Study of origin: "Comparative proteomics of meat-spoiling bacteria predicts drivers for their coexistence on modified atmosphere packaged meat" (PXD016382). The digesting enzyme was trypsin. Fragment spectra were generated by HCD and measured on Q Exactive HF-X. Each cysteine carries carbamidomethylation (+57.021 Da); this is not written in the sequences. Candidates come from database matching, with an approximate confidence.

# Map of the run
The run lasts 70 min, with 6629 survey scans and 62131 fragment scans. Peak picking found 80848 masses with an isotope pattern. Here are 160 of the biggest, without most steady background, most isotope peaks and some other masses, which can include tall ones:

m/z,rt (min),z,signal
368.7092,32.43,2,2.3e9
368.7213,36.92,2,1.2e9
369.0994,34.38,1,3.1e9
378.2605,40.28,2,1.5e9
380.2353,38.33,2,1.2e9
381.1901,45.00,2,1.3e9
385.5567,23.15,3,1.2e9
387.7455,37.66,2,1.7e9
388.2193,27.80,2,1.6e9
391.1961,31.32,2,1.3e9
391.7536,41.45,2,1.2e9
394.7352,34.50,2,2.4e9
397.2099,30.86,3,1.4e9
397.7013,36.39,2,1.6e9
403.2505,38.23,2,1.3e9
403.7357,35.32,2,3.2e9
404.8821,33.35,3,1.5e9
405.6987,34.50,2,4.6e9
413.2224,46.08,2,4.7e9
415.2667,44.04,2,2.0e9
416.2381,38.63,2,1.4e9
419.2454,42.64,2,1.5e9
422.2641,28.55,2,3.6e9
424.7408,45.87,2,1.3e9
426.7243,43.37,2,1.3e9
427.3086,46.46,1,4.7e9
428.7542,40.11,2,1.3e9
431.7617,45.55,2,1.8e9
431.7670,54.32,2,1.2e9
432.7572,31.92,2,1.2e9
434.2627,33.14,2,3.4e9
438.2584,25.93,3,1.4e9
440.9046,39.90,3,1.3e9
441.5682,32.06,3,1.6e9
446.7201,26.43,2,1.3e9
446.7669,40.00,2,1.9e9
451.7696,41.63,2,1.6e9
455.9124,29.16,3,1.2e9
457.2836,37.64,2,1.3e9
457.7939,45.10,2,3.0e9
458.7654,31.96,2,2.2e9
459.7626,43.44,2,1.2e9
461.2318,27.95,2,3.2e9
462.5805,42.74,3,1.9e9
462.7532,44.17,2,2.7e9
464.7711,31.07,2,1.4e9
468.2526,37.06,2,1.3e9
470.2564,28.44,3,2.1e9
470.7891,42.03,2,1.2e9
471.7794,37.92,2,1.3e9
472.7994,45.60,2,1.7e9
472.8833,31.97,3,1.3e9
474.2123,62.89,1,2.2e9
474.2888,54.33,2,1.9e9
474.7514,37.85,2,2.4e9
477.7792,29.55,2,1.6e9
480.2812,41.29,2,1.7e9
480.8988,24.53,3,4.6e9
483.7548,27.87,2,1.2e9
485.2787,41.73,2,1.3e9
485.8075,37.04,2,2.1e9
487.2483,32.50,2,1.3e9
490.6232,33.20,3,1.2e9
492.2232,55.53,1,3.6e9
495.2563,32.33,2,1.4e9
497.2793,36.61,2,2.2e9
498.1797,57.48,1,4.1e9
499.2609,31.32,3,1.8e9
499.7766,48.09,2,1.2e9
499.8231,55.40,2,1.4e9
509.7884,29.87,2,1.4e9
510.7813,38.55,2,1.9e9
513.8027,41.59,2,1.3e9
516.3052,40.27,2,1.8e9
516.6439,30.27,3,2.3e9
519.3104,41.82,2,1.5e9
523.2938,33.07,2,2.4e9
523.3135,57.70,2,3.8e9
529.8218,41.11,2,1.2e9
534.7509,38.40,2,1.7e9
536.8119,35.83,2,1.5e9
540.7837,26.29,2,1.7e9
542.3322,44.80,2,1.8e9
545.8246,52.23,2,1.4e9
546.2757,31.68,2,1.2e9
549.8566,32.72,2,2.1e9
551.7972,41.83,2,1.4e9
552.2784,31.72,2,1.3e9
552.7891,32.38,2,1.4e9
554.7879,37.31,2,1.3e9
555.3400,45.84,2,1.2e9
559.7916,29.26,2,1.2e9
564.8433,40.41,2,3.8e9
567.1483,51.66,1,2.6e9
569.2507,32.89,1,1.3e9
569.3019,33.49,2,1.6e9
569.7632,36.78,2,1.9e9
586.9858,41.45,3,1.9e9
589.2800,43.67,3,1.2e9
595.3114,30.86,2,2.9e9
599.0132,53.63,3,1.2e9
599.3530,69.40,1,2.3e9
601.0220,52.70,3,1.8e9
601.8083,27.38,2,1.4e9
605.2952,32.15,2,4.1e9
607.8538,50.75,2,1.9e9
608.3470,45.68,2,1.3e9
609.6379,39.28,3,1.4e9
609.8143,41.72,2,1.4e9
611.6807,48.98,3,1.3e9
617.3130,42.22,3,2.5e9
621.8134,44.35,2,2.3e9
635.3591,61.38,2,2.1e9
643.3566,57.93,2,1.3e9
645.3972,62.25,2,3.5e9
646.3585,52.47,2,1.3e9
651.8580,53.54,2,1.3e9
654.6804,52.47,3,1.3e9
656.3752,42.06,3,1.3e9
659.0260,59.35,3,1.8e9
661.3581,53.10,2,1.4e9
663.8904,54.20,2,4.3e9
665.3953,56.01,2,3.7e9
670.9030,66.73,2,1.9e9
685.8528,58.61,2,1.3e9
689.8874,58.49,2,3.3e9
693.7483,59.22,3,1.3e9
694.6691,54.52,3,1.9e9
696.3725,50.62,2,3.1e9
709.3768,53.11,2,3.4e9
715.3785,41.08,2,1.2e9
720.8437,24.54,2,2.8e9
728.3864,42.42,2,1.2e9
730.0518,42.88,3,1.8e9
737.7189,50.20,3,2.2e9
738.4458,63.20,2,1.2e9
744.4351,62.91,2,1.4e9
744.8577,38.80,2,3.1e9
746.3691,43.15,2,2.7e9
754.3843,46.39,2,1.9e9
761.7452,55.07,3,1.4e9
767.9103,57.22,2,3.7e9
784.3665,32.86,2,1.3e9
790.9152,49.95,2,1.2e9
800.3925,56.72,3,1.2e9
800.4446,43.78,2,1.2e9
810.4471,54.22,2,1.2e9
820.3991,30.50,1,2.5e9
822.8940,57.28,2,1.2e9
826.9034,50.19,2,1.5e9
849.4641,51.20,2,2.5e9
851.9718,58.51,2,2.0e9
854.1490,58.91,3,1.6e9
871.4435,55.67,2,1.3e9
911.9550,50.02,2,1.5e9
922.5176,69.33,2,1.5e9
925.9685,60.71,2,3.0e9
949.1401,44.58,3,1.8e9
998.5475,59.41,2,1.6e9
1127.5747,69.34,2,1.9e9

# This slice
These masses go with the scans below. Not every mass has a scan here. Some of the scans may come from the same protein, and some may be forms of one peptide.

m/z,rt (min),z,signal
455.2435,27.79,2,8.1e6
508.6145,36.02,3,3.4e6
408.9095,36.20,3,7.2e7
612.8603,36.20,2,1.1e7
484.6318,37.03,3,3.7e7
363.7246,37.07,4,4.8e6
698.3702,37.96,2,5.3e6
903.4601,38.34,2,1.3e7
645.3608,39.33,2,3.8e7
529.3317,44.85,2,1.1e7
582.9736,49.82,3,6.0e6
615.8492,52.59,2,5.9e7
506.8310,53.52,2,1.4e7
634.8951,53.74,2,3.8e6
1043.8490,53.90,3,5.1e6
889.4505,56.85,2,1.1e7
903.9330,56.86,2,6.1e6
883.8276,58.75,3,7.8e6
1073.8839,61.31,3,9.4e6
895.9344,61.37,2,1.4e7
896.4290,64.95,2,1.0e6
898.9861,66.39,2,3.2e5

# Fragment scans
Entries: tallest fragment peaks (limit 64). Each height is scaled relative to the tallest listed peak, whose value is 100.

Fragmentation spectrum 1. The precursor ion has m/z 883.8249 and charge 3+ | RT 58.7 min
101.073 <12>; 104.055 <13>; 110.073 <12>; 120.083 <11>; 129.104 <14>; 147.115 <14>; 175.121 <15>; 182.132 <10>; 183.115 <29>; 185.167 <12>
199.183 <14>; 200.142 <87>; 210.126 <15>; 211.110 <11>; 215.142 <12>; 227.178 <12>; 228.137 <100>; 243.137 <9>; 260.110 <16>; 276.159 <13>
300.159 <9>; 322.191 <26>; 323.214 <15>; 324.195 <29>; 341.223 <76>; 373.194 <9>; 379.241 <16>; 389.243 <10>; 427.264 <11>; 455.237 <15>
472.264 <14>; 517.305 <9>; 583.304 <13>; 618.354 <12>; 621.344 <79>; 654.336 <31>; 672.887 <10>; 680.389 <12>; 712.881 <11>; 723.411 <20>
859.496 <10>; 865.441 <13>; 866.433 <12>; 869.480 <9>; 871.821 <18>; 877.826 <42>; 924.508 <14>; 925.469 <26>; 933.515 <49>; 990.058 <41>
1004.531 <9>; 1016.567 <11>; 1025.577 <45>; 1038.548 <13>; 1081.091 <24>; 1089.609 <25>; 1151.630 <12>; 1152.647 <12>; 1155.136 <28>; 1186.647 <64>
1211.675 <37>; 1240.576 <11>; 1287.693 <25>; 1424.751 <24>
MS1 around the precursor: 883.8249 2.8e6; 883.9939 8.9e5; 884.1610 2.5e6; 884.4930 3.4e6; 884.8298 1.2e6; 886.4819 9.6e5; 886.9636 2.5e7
First choice: unassigned

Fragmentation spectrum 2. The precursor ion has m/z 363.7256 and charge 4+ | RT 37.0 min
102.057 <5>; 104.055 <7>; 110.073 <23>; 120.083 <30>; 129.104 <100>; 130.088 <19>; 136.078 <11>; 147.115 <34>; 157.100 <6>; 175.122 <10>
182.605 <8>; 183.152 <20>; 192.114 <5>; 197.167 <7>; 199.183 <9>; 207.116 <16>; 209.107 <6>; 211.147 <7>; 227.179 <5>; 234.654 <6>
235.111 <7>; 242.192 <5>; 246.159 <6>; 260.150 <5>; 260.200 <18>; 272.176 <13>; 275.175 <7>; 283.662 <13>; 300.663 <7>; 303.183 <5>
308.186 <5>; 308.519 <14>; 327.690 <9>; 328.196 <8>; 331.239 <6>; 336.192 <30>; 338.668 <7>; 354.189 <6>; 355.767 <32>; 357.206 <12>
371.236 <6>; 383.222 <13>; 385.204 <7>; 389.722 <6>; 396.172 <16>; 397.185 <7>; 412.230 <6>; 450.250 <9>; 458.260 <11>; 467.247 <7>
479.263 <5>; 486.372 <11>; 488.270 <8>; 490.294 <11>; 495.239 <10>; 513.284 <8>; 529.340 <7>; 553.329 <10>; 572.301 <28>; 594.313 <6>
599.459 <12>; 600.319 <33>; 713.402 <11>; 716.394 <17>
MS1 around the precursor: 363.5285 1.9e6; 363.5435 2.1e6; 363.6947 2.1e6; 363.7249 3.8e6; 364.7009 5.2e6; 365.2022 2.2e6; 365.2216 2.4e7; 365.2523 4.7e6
First choice: VKLTSPIISTHAGK (very strong)
Fragment annotation:
- 129.10: y1-H2O
- 147.12: y1
- 600.32: y6
- 110.07: H immonium
- 130.09: y1-NH3
- 308.52: y9(3+)
- 357.21: y7(2+)
- 713.40: y7
- 513.28: y5
- 211.15: b2-NH3
- 529.34: b5
- 300.66: y6(2+)
- 275.18: y3
- 412.23: y4

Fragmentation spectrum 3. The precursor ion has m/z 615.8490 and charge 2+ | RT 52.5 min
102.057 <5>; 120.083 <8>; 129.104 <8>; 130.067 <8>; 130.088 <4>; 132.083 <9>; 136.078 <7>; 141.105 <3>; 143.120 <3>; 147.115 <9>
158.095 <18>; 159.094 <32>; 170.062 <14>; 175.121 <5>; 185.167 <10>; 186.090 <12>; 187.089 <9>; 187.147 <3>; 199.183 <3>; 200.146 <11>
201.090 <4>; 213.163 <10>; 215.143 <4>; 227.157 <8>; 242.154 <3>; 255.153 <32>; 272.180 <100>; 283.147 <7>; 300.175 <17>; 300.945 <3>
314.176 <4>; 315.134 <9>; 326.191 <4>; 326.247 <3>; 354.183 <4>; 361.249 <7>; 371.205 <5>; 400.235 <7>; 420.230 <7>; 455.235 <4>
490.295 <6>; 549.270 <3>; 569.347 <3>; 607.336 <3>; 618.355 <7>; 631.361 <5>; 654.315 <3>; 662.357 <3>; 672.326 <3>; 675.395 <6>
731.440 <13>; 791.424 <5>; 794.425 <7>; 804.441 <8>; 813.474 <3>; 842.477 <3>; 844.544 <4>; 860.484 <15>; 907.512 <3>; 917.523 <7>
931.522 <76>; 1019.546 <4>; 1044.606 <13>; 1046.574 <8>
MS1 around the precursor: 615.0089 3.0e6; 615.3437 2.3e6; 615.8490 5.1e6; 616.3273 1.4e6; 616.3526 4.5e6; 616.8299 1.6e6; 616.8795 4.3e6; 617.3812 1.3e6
First choice: WIAELQETLK (very strong)
Fragment annotation:
- 272.18: a2
- 931.52: y8
- 159.09: W immonium
- 300.18: b2
- 860.48: y7
- 1044.61: y9
- 731.44: y6
- 147.12: y1
- 129.10: y1-H2O
- 361.25: y3
- 618.36: y5
- 490.30: y4
- 102.06: E immonium
- 215.14: internal TL
- 201.09: internal AE
- 130.09: y1-NH3
- 314.18: internal IAE
- 242.15: internal LQ
- 187.15: internal TL-CO
- 842.48: y7-H2O
- 607.34: precursor-NH3(2+)

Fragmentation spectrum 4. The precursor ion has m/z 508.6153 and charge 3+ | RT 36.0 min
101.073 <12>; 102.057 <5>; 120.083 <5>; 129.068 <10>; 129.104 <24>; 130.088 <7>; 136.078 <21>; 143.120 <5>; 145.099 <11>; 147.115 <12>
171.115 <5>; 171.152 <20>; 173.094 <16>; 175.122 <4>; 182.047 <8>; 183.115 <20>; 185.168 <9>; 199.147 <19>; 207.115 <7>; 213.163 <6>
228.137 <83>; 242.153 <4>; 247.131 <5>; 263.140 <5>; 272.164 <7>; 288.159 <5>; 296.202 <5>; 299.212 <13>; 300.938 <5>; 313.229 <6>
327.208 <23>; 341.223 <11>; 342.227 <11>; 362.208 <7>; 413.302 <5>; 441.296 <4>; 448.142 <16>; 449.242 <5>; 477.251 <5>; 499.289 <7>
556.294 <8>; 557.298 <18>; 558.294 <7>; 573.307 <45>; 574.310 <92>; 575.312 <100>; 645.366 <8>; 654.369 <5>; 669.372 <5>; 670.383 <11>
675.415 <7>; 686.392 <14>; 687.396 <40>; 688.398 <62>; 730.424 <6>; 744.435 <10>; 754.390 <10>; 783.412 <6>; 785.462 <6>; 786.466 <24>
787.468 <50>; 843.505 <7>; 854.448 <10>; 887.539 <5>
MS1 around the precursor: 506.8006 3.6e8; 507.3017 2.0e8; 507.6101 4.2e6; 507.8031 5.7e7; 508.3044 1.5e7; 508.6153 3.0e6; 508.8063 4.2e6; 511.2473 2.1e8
First choice: KEAVEIAEEHAGLK (strong)
Fragment annotation:
- 129.10: y1-H2O
- 557.30: b5
- 299.21: y3-H2O
- 147.12: y1
- 670.38: b6
- 854.45: y8
- 130.09: y1-NH3
- 362.21: b7-H2O(2+)
- 783.41: y7
- 102.06: E immonium
- 654.37: y6

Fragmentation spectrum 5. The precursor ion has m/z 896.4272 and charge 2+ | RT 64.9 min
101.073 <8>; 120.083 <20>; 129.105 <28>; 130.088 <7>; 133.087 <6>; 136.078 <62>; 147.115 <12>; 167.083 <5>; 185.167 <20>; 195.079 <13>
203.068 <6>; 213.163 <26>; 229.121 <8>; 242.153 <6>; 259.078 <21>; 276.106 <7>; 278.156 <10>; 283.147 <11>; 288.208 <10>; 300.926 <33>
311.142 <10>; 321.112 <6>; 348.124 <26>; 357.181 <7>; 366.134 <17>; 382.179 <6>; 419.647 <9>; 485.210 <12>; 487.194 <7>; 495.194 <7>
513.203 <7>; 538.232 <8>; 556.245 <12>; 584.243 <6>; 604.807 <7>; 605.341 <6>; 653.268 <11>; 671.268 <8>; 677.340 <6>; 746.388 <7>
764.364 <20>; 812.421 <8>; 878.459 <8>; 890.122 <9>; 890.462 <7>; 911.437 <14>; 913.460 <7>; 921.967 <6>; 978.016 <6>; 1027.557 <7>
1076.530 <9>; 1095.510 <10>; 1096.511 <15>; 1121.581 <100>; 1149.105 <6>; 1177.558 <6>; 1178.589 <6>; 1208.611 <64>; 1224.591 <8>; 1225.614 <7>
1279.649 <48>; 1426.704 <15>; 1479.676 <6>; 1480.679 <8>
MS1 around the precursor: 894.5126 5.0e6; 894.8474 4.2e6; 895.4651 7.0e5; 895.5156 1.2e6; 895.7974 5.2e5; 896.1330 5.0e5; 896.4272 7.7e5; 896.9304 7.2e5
First choice: N(deam)SYFASPLFSEMELR (very strong)
Fragment annotation:
- 1121.58: y9
- 1208.61: y10
- 136.08: Y immonium
- 1279.65: y11
- 348.12: b3-H2O
- 764.36: y6
- 120.08: F immonium
- 366.13: b3
- 1426.70: y12
- 911.44: y7
- 556.25: a5
- 485.21: a4
- 283.15: internal YF-CO
- 653.27: b6-H2O
- 311.14: internal YF
- 288.21: y2
- 671.27: b6
- 495.19: b4-H2O
- 604.81: y10(2+)
- 513.20: b4
- 584.24: b5
- 677.34: y5
- 382.18: internal YFA
- 203.07: b2

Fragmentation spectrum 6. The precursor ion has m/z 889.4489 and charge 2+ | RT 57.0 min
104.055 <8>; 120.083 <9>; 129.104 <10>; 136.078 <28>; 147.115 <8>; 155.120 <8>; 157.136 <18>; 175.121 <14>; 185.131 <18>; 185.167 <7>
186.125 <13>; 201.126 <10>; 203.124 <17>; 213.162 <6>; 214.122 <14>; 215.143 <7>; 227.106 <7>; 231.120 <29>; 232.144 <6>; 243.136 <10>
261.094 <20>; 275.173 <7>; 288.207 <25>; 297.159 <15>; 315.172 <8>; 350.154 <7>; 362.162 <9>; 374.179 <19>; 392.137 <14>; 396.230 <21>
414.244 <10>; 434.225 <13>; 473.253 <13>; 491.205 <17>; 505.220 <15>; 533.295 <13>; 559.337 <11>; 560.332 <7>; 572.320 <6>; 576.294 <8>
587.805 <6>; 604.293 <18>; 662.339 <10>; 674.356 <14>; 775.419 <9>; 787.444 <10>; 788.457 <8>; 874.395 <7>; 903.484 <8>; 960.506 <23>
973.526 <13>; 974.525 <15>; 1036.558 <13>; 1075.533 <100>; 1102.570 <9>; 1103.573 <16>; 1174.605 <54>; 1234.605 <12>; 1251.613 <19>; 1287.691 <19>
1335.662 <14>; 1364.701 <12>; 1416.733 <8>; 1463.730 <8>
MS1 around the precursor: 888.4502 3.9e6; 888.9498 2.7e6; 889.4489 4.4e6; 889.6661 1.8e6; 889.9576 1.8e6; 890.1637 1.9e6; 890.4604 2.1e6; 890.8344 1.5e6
First choice: VMMELVN(deam)GQLEVCVR (very strong)
Fragment annotation:
- 1075.53: y9
- 1174.61: y10
- 231.12: b2
- 960.51: y8
- 261.09: internal ME
- 374.18: internal MEL
- 1287.69: y11
- 604.29: b5
- 203.12: a2
- 491.21: b4
- 505.22: internal MMEL
- 175.12: y1
- 392.14: internal MME
- 473.25: internal MELV
- 434.23: y3
- 533.30: y4
- 662.34: y5
- 243.14: internal EL
- 362.16: b3
- 775.42: y6
- 576.29: a5
- 104.06: M immonium
- 1416.73: y12
- 903.48: y7
- 185.17: internal LV-CO
- 215.14: internal EL-CO
- 213.16: internal LV
- 587.81: y10(2+)

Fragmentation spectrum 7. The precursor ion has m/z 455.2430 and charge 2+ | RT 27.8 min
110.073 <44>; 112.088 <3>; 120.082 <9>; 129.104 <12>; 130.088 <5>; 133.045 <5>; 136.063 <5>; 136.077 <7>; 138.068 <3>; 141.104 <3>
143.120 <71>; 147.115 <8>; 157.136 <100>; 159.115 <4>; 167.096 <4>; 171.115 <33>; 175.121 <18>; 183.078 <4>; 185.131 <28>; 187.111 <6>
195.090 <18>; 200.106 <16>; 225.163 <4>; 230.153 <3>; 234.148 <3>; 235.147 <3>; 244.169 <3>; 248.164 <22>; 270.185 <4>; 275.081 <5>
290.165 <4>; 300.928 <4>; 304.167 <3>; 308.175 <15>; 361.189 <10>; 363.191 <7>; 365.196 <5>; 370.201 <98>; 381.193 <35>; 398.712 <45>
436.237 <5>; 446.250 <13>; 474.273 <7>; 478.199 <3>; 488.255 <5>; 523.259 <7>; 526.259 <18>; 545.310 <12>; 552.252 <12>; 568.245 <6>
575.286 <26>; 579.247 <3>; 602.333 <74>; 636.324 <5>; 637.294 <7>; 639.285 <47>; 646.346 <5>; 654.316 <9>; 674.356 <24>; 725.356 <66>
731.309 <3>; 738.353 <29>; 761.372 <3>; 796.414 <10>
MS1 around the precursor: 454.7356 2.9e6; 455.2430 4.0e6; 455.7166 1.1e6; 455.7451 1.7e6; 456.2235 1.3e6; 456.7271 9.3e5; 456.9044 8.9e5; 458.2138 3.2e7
First choice: AIAQYDTK (very strong)
Fragment annotation:
- 157.14: a2
- 725.36: y6
- 185.13: b2
- 248.16: y2
- 526.26: y4
- 129.10: y1-H2O
- 654.32: y5
- 147.12: y1
- 363.19: y3
- 637.29: y5-NH3
- 136.08: Y immonium
- 130.09: y1-NH3
- 478.20: internal AQYD
- 230.15: y2-H2O
Looks chimeric with: GIVSTM(ox)ER (2+, m/z 454.74): b2 171.12, y1 175.12, b3 270.19, y2 304.17, y4 552.25, y5 639.29, y6 738.35

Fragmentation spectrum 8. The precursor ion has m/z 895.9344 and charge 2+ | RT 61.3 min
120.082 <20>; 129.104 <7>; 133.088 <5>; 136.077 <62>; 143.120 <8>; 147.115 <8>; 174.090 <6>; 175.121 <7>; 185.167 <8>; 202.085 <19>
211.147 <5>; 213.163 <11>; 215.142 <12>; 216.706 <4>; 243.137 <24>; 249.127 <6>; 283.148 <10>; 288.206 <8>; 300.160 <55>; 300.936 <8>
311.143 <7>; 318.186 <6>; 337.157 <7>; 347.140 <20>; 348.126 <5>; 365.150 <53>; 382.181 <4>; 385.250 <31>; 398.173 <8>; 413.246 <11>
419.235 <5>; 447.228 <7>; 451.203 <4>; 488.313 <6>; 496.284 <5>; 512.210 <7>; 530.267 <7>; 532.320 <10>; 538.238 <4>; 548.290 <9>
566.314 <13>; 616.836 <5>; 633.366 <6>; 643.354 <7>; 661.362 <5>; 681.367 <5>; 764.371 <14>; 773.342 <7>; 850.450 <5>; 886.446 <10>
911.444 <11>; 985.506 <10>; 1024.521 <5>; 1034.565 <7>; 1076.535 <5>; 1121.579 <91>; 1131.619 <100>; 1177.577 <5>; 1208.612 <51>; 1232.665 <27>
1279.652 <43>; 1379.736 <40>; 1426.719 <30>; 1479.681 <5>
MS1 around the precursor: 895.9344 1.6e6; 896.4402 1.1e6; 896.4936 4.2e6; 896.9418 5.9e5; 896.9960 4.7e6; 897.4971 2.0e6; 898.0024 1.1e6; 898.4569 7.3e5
Compared with scan 5, the neutral mass is about 0.99 Da lighter. Shared peaks include scan 5's y2, y6, y7, y9, y10, y11 and y12. Moved by the same mass: scan 5's b2 to 202.09, b3 to 365.15.
First choice: NSYFASPLFSEMELR (very strong)
Fragment annotation:
- 1121.58: y9
- 136.08: Y immonium
- 365.15: b3
- 1208.61: y10
- 1279.65: y11
- 1426.72: y12
- 243.14: internal EL
- 347.14: b3-H2O
- 120.08: F immonium
- 202.09: b2
- 764.37: y6
- 215.14: internal EL-CO
- 911.44: y7
- 283.15: internal YF-CO
- 548.29: y4
- 398.17: internal SYF
- 288.21: y2
- 175.12: y1
- 337.16: a3
- 311.14: internal YF
- 174.09: a2
- 1024.52: y8
- 348.13: b3-NH3
- 211.15: internal PL
- 382.18: internal YFA

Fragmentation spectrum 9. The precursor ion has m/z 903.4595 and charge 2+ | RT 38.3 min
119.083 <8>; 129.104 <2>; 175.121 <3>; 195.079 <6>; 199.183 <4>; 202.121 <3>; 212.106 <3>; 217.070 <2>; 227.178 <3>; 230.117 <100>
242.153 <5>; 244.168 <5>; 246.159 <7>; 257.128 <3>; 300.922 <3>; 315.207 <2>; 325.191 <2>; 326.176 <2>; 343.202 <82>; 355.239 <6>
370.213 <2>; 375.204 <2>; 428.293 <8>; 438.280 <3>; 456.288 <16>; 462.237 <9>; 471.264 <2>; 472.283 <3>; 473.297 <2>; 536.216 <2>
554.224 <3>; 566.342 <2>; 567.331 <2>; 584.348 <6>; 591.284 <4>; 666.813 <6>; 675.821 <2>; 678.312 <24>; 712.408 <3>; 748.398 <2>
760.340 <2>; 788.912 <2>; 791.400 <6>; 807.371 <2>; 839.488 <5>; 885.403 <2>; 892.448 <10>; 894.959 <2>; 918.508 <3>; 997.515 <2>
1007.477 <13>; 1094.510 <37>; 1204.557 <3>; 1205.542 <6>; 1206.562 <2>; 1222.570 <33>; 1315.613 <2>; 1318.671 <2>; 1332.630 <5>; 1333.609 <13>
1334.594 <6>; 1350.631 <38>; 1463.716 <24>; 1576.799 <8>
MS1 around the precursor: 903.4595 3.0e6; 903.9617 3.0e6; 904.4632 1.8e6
First choice: TQIIQQSDTISESEAR (very strong)
Fragment annotation:
- 230.12: b2
- 343.20: b3
- 1350.63: y12
- 1094.51: y10
- 1222.57: y11
- 1463.72: y13
- 678.31: y6
- 456.29: b4
- 1007.48: y9
- 1333.61: y12-NH3
- 892.45: y8
- 462.24: y4
- 428.29: a4
- 1576.80: y14
- 246.16: y2
- 666.81: y12-H2O(2+)
- 791.40: y7
- 1205.54: y11-NH3
- 355.24: internal QII
- 584.35: b5
- 242.15: internal QI
- 1332.63: y12-H2O
- 199.18: internal II-CO
- 591.28: y5
- 1204.56: y11-H2O
- 712.41: b6
- 175.12: y1
- 227.18: internal II
- 212.11: b2-H2O
- 257.13: internal QQ
- 438.28: b4-H2O
- 202.12: a2
- 370.21: internal IQQ
- 326.18: b3-NH3
- 315.21: a3
- 566.34: b5-H2O
- 675.82: y12(2+)
- 325.19: b3-H2O
- 788.91: y14(2+)
- 375.20: y3
- 997.52: b9-H2O

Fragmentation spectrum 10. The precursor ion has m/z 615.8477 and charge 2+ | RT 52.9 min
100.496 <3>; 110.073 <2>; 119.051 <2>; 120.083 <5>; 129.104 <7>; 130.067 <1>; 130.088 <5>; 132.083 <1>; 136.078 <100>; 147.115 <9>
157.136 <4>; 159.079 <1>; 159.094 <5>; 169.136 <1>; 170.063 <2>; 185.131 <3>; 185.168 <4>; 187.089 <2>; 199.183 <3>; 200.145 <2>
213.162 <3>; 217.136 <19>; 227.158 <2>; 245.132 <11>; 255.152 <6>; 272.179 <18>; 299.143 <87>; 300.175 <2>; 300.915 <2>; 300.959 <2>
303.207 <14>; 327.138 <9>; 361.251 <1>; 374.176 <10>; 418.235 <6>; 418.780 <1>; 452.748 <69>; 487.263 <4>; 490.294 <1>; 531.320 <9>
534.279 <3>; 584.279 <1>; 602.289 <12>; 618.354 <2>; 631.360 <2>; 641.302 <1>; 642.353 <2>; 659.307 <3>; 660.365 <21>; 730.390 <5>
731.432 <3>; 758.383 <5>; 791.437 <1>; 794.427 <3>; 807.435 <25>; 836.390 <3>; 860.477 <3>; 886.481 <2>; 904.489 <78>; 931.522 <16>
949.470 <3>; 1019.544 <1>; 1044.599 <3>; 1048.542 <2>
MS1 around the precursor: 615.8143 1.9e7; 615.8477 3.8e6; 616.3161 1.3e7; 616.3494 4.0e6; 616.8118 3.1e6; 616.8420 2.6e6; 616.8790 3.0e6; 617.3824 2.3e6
The same precursor as scan 3 and at about the same time. The peaks in common include scan 3's y1, y3, y4, y5, y6, y7, y8 and y9.
First choice: WIAELQETLK (strong)
Fragment annotation:
- 272.18: a2
- 931.52: y8
- 147.12: y1
- 129.10: y1-H2O
- 159.09: W immonium
- 130.09: y1-NH3
- 1044.60: y9
- 731.43: y6
- 860.48: y7
- 300.18: b2
- 618.35: y5
- 490.29: y4
- 361.25: y3

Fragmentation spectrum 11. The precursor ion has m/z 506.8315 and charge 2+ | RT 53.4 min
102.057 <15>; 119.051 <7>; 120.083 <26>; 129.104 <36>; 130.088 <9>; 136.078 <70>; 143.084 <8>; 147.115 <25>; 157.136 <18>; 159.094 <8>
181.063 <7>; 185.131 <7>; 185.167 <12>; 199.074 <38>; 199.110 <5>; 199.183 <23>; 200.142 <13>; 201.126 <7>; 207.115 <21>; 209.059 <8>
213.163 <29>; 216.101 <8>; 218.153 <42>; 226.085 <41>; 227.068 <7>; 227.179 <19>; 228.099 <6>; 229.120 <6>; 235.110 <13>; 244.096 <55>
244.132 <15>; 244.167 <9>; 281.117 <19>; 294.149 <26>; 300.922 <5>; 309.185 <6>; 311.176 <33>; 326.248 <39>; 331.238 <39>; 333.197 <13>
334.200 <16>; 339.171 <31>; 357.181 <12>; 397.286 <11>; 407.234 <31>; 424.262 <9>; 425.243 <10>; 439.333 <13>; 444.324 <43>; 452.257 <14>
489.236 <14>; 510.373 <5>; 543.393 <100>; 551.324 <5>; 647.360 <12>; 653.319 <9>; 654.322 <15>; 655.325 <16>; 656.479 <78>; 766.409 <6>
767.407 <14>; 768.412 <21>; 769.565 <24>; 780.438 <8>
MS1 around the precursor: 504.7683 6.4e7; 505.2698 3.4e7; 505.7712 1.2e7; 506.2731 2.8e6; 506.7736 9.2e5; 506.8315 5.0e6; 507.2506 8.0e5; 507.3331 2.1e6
First choice: ENIIVIIAK (very strong)
Fragment annotation:
- 543.39: y5
- 656.48: y6
- 244.10: b2
- 444.32: y4
- 218.15: y2
- 226.09: b2-H2O
- 326.25: internal IIV
- 331.24: y3
- 129.10: y1-H2O
- 339.17: b3-H2O
- 213.16: internal IV
- 147.12: y1
- 769.57: y7
- 199.18: internal II-CO
- 227.18: internal II
- 157.14: internal IA-CO
- 102.06: a1
- 452.26: b4-H2O
- 439.33: internal IIVI
- 200.14: y2-H2O
- 357.18: b3
- 185.17: internal IV-CO
- 397.29: internal VIIA
- 130.09: y1-NH3
- 216.10: a2
- 185.13: internal IA
- 201.13: y2-NH3
- 227.07: b2-NH3
- 551.32: b5-H2O

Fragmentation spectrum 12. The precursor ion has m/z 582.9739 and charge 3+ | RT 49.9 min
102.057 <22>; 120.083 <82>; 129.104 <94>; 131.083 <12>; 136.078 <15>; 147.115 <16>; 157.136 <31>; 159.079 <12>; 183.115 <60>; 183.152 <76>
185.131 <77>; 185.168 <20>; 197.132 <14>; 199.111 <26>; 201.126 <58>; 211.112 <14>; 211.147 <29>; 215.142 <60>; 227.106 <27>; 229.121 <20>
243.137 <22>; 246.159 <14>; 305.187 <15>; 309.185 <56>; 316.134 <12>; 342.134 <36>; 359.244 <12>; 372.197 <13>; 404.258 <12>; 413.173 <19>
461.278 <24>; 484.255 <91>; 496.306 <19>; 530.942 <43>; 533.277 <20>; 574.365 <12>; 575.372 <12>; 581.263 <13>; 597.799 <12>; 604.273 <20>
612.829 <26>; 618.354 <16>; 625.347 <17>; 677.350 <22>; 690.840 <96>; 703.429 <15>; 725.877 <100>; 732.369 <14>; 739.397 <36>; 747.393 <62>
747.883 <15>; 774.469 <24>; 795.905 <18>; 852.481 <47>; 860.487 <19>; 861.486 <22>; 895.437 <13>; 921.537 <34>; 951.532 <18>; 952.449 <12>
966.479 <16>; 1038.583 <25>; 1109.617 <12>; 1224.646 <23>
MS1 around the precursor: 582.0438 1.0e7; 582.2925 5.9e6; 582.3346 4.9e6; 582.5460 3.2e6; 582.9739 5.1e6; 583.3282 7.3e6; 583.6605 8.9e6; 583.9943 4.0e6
First choice: GVPIWEVAYKEENGR (very strong)
Fragment annotation:
- 690.84: y11(2+)
- 129.10: a2
- 747.39: y12(2+)
- 852.48: b8
- 530.94: y13(3+)
- 102.06: E immonium
- 533.28: y9(2+)
- 604.27: y5
- 795.91: y13(2+)
- 966.48: y8
- 136.08: Y immonium
- 732.37: y6
- 895.44: y7
- 597.80: y10(2+)
Looks chimeric with: LAIPEDASVLNEHLAR (3+, m/z 583.32): b2 185.13, y2 246.16, y3 359.24, y4 496.31, y5 625.35, y6 739.40, y9 1038.58, y10 1109.62, y11 1224.65

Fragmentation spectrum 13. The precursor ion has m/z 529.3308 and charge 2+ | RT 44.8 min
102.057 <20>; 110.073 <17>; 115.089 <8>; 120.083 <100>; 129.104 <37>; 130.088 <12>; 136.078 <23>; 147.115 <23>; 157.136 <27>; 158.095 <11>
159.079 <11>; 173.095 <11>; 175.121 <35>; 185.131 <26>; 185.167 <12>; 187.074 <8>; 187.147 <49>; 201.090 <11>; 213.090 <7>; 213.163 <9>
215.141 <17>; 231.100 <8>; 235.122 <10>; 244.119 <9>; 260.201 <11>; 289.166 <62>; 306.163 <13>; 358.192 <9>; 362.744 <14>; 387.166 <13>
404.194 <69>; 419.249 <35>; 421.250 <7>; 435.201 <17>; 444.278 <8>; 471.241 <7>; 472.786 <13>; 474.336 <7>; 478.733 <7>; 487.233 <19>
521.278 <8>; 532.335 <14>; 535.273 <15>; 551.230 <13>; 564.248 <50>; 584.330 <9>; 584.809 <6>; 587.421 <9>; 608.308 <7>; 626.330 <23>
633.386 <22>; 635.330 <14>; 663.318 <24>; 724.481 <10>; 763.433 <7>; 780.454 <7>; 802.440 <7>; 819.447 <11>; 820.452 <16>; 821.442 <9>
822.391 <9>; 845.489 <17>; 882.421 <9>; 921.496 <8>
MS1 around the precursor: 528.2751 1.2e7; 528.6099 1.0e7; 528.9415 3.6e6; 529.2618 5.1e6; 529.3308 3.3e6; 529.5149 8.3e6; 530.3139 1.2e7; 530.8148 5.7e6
First choice: LGYHIITLK (very strong)
Fragment annotation:
- 129.10: y1-H2O
- 136.08: Y immonium
- 147.12: y1
- 110.07: H immonium
- 362.74: y6(2+)
- 472.79: y8(2+)
- 130.09: y1-NH3
- 260.20: y2
- 724.48: y6
- 587.42: y5
- 584.33: b5
- 444.28: y7(2+)
- 471.24: b4
- 780.45: b7-H2O
- 474.34: y4

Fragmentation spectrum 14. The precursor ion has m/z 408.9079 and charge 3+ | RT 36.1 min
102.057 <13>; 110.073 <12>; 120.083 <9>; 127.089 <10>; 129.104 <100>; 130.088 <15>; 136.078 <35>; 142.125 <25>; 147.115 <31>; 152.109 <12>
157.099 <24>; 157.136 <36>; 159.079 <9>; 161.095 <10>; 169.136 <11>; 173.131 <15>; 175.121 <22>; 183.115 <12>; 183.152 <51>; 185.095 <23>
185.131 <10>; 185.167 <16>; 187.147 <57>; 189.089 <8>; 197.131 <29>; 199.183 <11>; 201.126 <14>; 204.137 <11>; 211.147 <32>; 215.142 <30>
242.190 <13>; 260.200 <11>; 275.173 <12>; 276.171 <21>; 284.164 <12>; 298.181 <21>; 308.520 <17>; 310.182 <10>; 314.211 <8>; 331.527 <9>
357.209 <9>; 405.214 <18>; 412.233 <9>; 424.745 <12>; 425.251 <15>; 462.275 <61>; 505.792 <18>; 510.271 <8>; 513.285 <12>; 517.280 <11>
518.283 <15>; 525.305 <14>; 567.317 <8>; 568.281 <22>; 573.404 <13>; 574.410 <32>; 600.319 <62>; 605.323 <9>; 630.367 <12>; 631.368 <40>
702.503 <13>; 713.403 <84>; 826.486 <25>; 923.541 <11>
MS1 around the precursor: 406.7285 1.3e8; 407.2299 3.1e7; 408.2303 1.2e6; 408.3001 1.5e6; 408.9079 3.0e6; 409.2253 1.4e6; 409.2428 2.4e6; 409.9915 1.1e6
Against scan 2, the neutral mass is about 227.17 Da lighter. Recurring here: that scan's y1, y3, y4, y5, y6, y7, y7(2+) and y9(3+).
First choice: LTSPIISTHAGK (very strong)
Fragment annotation:
- 129.10: y1-H2O
- 713.40: y7
- 600.32: y6
- 462.28: y9(2+)
- 187.15: a2
- 147.12: y1
- 215.14: b2
- 197.13: b2-H2O
- 826.49: y8
- 298.18: internal SPI
- 505.79: y10(2+)
- 308.52: y9(3+)
- 130.09: y1-NH3
- 110.07: H immonium
- 275.17: y3
- 284.16: b3-H2O
- 513.29: y5
- 923.54: y9
- 204.14: y2
- 412.23: y4
- 357.21: y7(2+)
- 314.21: internal IIS

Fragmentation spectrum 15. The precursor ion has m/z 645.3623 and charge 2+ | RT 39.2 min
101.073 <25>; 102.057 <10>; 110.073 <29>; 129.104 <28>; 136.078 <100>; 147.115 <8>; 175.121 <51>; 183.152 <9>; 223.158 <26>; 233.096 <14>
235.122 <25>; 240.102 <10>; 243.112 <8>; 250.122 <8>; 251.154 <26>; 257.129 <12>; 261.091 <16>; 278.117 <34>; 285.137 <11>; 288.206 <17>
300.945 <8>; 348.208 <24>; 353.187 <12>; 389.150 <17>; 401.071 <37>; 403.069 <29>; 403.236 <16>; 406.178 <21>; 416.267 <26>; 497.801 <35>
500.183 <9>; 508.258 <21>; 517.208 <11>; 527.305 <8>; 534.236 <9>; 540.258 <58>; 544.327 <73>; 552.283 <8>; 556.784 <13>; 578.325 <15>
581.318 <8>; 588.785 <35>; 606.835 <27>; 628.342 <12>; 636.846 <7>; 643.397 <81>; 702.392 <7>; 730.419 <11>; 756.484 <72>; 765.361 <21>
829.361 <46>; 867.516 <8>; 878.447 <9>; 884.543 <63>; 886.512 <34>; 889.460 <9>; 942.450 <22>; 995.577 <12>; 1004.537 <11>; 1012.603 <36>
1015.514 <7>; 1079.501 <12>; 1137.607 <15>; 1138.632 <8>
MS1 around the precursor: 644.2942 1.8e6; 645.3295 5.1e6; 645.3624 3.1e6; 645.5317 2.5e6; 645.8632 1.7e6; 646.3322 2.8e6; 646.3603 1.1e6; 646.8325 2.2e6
First choice: YNQQLVQQIR (very strong)
Fragment annotation:
- 136.08: Y immonium
- 643.40: y5
- 544.33: y4
- 756.48: y6
- 884.54: y7
- 175.12: y1
- 1012.60: y8
- 278.12: b2
- 416.27: y3
- 101.07: Q immonium
- 406.18: b3
- 389.15: b3-NH3
- 288.21: y2
- 261.09: b2-NH3
- 995.58: y8-NH3
- 257.13: internal QQ
- 517.21: b4-NH3
- 534.24: b4
- 527.31: y4-NH3
- 250.12: a2
- 243.11: internal NQ
- 867.52: y7-NH3
- 636.85: precursor-NH3(2+)
Looks chimeric with: IPHISTGDM(ox)FR (2+, m/z 645.33): b3 348.21, y7 829.36, y8 942.45, y9 1079.50

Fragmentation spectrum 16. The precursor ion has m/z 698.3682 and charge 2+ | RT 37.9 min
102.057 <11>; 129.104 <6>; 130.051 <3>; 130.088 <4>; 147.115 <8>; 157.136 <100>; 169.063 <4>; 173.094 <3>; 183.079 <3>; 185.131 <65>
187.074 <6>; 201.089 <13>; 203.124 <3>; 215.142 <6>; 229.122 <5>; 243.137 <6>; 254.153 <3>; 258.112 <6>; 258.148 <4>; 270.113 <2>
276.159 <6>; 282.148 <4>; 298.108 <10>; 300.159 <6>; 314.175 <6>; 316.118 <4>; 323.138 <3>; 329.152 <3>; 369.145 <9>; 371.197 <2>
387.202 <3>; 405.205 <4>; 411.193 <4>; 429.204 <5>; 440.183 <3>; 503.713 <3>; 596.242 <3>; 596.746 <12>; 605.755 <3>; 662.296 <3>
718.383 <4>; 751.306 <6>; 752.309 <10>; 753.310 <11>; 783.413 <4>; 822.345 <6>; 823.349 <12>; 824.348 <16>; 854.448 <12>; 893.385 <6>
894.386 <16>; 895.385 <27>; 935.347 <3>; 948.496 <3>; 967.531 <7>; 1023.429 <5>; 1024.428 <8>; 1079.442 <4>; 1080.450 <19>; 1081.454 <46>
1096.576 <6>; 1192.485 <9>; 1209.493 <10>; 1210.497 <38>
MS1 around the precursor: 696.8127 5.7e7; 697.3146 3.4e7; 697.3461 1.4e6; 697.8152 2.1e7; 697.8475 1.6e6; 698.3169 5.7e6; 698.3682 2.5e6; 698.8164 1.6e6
Relative to scan 4, the neutral mass is about 128.10 Da lighter. Recurring here: that scan's y1, y7 and y8. Shifted by that mass: scan 4's b5 to 429.20 (b4 here).
First choice: EAVEIAEEHAGLK (strong)
Fragment annotation:
- 201.09: b2
- 854.45: y8
- 102.06: a1
- 147.12: y1
- 967.53: y9
- 129.10: y1-H2O
- 1096.58: y10
- 300.16: b3
- 429.20: b4
- 282.15: b3-H2O
- 783.41: y7
- 411.19: b4-H2O
- 130.09: y1-NH3
- 173.09: a2
- 183.08: b2-H2O

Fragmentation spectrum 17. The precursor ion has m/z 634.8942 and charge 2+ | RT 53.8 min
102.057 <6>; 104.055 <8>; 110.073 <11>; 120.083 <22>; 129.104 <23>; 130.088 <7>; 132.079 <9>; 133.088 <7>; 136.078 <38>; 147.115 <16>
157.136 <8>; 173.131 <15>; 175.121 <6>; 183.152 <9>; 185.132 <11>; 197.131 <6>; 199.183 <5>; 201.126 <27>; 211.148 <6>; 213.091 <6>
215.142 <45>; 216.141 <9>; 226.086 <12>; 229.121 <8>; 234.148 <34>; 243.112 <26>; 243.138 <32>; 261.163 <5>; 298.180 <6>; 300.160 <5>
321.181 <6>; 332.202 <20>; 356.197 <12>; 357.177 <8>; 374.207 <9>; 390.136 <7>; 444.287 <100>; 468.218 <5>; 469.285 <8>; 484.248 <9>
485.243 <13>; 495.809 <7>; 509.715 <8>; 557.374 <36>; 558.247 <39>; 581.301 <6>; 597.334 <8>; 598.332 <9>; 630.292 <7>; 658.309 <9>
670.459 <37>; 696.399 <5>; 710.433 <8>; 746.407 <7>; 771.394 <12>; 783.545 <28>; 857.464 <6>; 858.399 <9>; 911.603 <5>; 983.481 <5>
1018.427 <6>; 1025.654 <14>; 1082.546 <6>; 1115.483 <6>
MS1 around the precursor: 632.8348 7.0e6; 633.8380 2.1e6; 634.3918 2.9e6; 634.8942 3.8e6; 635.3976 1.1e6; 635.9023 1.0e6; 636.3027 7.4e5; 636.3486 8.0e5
First choice: LENQLLLPISK picked at isotope +1 (very strong)
Fragment annotation:
- 444.29: y4
- 215.14: a2
- 670.46: y6
- 557.37: y5
- 234.15: y2
- 243.14: b2
- 783.55: y7
- 201.13: internal IS
- 243.11: internal NQ
- 129.10: y1-H2O
- 147.12: y1
- 173.13: internal IS-CO
- 1025.65: y9
- 485.24: b4
- 356.20: internal NQL
- 598.33: b5
- 216.14: y2-H2O
- 183.15: internal LP-CO
- 357.18: b3
- 469.29: internal NQLL
- 130.09: y1-NH3
- 211.15: internal LP
- 581.30: b5-NH3
- 298.18: internal PIS
- 102.06: E immonium
- 468.22: b4-NH3
- 911.60: y8

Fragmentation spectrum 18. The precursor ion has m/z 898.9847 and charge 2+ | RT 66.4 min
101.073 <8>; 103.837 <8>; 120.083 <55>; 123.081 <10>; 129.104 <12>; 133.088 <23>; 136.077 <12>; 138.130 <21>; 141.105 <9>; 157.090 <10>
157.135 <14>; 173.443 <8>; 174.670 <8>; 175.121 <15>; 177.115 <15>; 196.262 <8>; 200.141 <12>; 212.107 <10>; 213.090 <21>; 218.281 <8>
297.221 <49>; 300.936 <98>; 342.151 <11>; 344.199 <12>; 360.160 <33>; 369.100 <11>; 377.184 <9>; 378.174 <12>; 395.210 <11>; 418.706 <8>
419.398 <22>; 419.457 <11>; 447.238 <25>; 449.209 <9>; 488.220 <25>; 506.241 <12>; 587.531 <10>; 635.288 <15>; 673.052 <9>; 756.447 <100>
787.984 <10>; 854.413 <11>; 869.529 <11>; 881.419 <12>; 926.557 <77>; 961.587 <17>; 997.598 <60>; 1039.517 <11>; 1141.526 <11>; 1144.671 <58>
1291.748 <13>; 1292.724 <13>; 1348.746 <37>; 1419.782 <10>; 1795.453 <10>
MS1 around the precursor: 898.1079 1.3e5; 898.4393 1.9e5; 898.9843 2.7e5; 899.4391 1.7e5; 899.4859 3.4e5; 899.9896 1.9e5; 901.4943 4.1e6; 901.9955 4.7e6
First choice: ETFAGFFAGLPLVSANR (very strong)
Fragment annotation:
- 756.45: y7
- 926.56: y9
- 997.60: y10
- 1144.67: y11
- 120.08: F immonium
- 1348.75: y13
- 360.16: b3-H2O
- 447.24: y4
- 488.22: b5-H2O
- 213.09: b2-H2O
- 175.12: y1
- 635.29: b6-H2O
- 1291.75: y12
- 378.17: b3
- 506.24: b5
- 869.53: y8
- 1419.78: y14
- 449.21: b4
- 377.18: internal TFAG

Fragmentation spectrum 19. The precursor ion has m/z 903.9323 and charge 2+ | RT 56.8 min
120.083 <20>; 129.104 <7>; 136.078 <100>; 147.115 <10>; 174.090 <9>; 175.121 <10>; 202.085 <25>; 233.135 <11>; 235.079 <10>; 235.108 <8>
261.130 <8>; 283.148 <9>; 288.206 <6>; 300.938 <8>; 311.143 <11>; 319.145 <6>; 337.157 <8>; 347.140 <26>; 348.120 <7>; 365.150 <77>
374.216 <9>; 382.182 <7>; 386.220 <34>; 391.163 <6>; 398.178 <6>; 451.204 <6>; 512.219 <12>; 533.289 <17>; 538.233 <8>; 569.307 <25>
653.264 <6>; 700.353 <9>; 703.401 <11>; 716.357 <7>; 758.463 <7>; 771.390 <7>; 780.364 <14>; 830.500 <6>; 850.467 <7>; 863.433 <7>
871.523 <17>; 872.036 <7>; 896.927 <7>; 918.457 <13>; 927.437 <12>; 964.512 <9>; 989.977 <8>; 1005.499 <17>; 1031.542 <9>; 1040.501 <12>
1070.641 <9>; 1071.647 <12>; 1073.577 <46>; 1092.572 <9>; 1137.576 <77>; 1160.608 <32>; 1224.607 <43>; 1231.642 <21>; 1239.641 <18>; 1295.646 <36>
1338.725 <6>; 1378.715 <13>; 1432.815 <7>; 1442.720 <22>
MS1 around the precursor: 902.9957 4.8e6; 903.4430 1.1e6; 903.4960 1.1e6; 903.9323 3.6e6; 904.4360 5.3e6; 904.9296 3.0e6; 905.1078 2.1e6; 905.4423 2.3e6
Against scan 8, the neutral mass is about 16.00 Da heavier. Shared peaks include that scan's b2, b3, y1 and y2. Moved by the same mass: that scan's y6 to 780.36, y7 to 927.44, y9 to 1137.58, y10 to 1224.61, y11 to 1295.65.
First choice: NSYFASPLFSEM(ox)ELR (very strong)
Fragment annotation:
- 136.08: Y immonium
- 365.15: b3
- 1137.58: y9
- 1073.58: y9-CH4SO
- 1224.61: y10
- 1295.65: y11
- 1160.61: y10-CH4SO
- 347.14: b3-H2O
- 202.09: b2
- 1442.72: y12
- 1231.64: y11-CH4SO
- 120.08: F immonium
- 780.36: y6
- 1378.72: y12-CH4SO
- 512.22: b4
- 927.44: y7
- 311.14: internal YF
- 175.12: y1
- 174.09: a2
- 283.15: internal YF-CO
- 235.11: internal FS
- 337.16: a3
- 382.18: internal YFA
- 348.12: b3-NH3
- 863.43: y7-CH4SO
- 398.18: internal SYF
- 288.21: y2
- 653.26: b6-NH3

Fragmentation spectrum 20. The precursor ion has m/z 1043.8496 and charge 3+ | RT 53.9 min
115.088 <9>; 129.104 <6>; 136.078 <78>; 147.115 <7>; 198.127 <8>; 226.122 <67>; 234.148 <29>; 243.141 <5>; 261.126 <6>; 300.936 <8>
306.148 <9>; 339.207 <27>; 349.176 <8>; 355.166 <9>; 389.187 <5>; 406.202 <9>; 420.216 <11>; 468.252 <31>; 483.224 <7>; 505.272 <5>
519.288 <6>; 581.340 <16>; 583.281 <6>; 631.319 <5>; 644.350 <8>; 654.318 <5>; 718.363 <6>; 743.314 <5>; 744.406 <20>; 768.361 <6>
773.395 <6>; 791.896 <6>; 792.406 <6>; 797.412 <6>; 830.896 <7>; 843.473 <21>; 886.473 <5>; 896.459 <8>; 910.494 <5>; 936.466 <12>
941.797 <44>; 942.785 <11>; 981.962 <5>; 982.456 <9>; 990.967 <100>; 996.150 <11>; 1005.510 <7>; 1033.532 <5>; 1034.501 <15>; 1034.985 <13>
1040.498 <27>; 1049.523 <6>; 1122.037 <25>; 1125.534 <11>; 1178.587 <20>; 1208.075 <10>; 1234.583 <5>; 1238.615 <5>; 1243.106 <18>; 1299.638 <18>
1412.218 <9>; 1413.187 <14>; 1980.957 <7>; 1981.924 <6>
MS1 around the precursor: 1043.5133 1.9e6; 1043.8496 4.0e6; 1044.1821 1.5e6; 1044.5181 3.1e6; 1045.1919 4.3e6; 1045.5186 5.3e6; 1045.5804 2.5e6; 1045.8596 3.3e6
First choice: AAYPQLELYVPQEQMEINDKNAYADSK picked at isotope +1 (very strong)
Fragment annotation:
- 990.97: y17(2+)
- 136.08: Y immonium
- 226.12: internal PQ
- 941.80: y24(3+)
- 468.25: internal PQLE
- 234.15: y2
- 339.21: internal PQL
- 1040.50: y18(2+)
- 1122.04: y19(2+)
- 1178.59: y20(2+)
- 744.41: internal PQLELY
- 1299.64: y22(2+)
- 1243.11: y21(2+)
- 581.34: internal PQLEL
- 420.22: y4
- 1125.53: y10
- 996.15: y25(3+)
- 406.20: internal ELY
- 355.17: internal PQE
- 306.15: b3
- 115.09: a2
- 982.46: y17-NH3(2+)
- 198.13: internal PQ-CO
- 349.18: y3
- 644.35: b6
- 896.46: y8
- 147.12: y1
- 483.22: internal PQEQ
- 261.13: internal YP
- 773.40: b7
- 129.10: y1-H2O
- 583.28: y5
- 768.36: y7
- 519.29: internal LELY
- 505.27: internal ELYV
- 389.19: internal YPQ
- 1238.62: y11
- 981.96: y17-H2O(2+)
- 1234.58: y21-NH3(2+)
- 654.32: y6
- 886.47: b8
- 743.31: internal PQEQME

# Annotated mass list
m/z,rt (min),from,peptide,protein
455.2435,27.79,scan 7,AIAQYDTK,Nucleoside 2-deoxyribosyltransferase (A0AAW9JZJ4)
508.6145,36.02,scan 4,KEAVEIAEEHAGLK,DUF5590 domain-containing protein (A0AAW9K3X5)
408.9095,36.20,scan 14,LTSPIISTHAGK,DegV family protein (A0AAW9K8J9)
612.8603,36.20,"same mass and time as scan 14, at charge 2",LTSPIISTHAGK,DegV family protein (A0AAW9K8J9)
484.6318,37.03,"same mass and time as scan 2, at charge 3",VKLTSPIISTHAGK,DegV family protein (A0AAW9K8J9)
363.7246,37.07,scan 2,VKLTSPIISTHAGK,DegV family protein (A0AAW9K8J9)
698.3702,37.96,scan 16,EAVEIAEEHAGLK,DUF5590 domain-containing protein (A0AAW9K3X5)
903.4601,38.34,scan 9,TQIIQQSDTISESEAR,DUF5590 domain-containing protein (A0AAW9K3X5)
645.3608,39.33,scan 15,YNQQLVQQIR,Nucleoside 2-deoxyribosyltransferase (A0AAW9JZJ4)
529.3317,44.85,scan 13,LGYHIITLK,DUF5590 domain-containing protein (A0AAW9K3X5)
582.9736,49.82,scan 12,GVPIWEVAYKEENGR,DUF5590 domain-containing protein (A0AAW9K3X5)
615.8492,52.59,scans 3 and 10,WIAELQETLK,DegV family protein (A0AAW9K8J9)
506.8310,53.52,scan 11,ENIIVIIAK,DUF5590 domain-containing protein (A0AAW9K3X5)
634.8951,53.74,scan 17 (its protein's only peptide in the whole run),LENQLLLPISK picked at isotope +1,LytTR family DNA-binding domain-containing protein (A0AAW9K1C9) (rests on one peptide)
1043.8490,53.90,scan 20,AAYPQLELYVPQEQMEINDKNAYADSK picked at isotope +1,Nucleoside 2-deoxyribosyltransferase (A0AAW9JZJ4)
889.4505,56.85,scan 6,VMMELVN(deam)GQLEVCVR,DegV family protein (A0AAW9K8J9)
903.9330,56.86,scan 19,NSYFASPLFSEM(ox)ELR,Nucleoside 2-deoxyribosyltransferase (A0AAW9JZJ4)
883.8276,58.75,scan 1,unlabelled,-
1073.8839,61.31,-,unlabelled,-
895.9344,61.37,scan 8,NSYFASPLFSEMELR,Nucleoside 2-deoxyribosyltransferase (A0AAW9JZJ4)
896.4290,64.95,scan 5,N(deam)SYFASPLFSEMELR,Nucleoside 2-deoxyribosyltransferase (A0AAW9JZJ4)
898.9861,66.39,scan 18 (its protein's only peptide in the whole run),ETFAGFFAGLPLVSANR,"L,D-transpeptidase family protein (A0AAW9JND1) (rests on one peptide)"

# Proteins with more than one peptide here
- Scans 2, 3, 6, 10 and 14: 4 peptides of DegV family protein (RAK27_17805, A0AAW9K8J9). These scans cover residues 187-201, 211-220 and 257-270 of its 280 residues.
- Scans 4, 9, 11, 12, 13 and 16: 6 peptides of DUF5590 domain-containing protein (RAK27_17655, A0AAW9K3X5). These scans cover residues 36-49, 74-82, 87-102 and 124-147 of its 158 residues.
- Scans 5, 7, 8, 15, 19 and 20: 4 peptides of Nucleoside 2-deoxyribosyltransferase (RAK27_02775, A0AAW9JZJ4). These scans cover residues 4-63 of its 158 residues.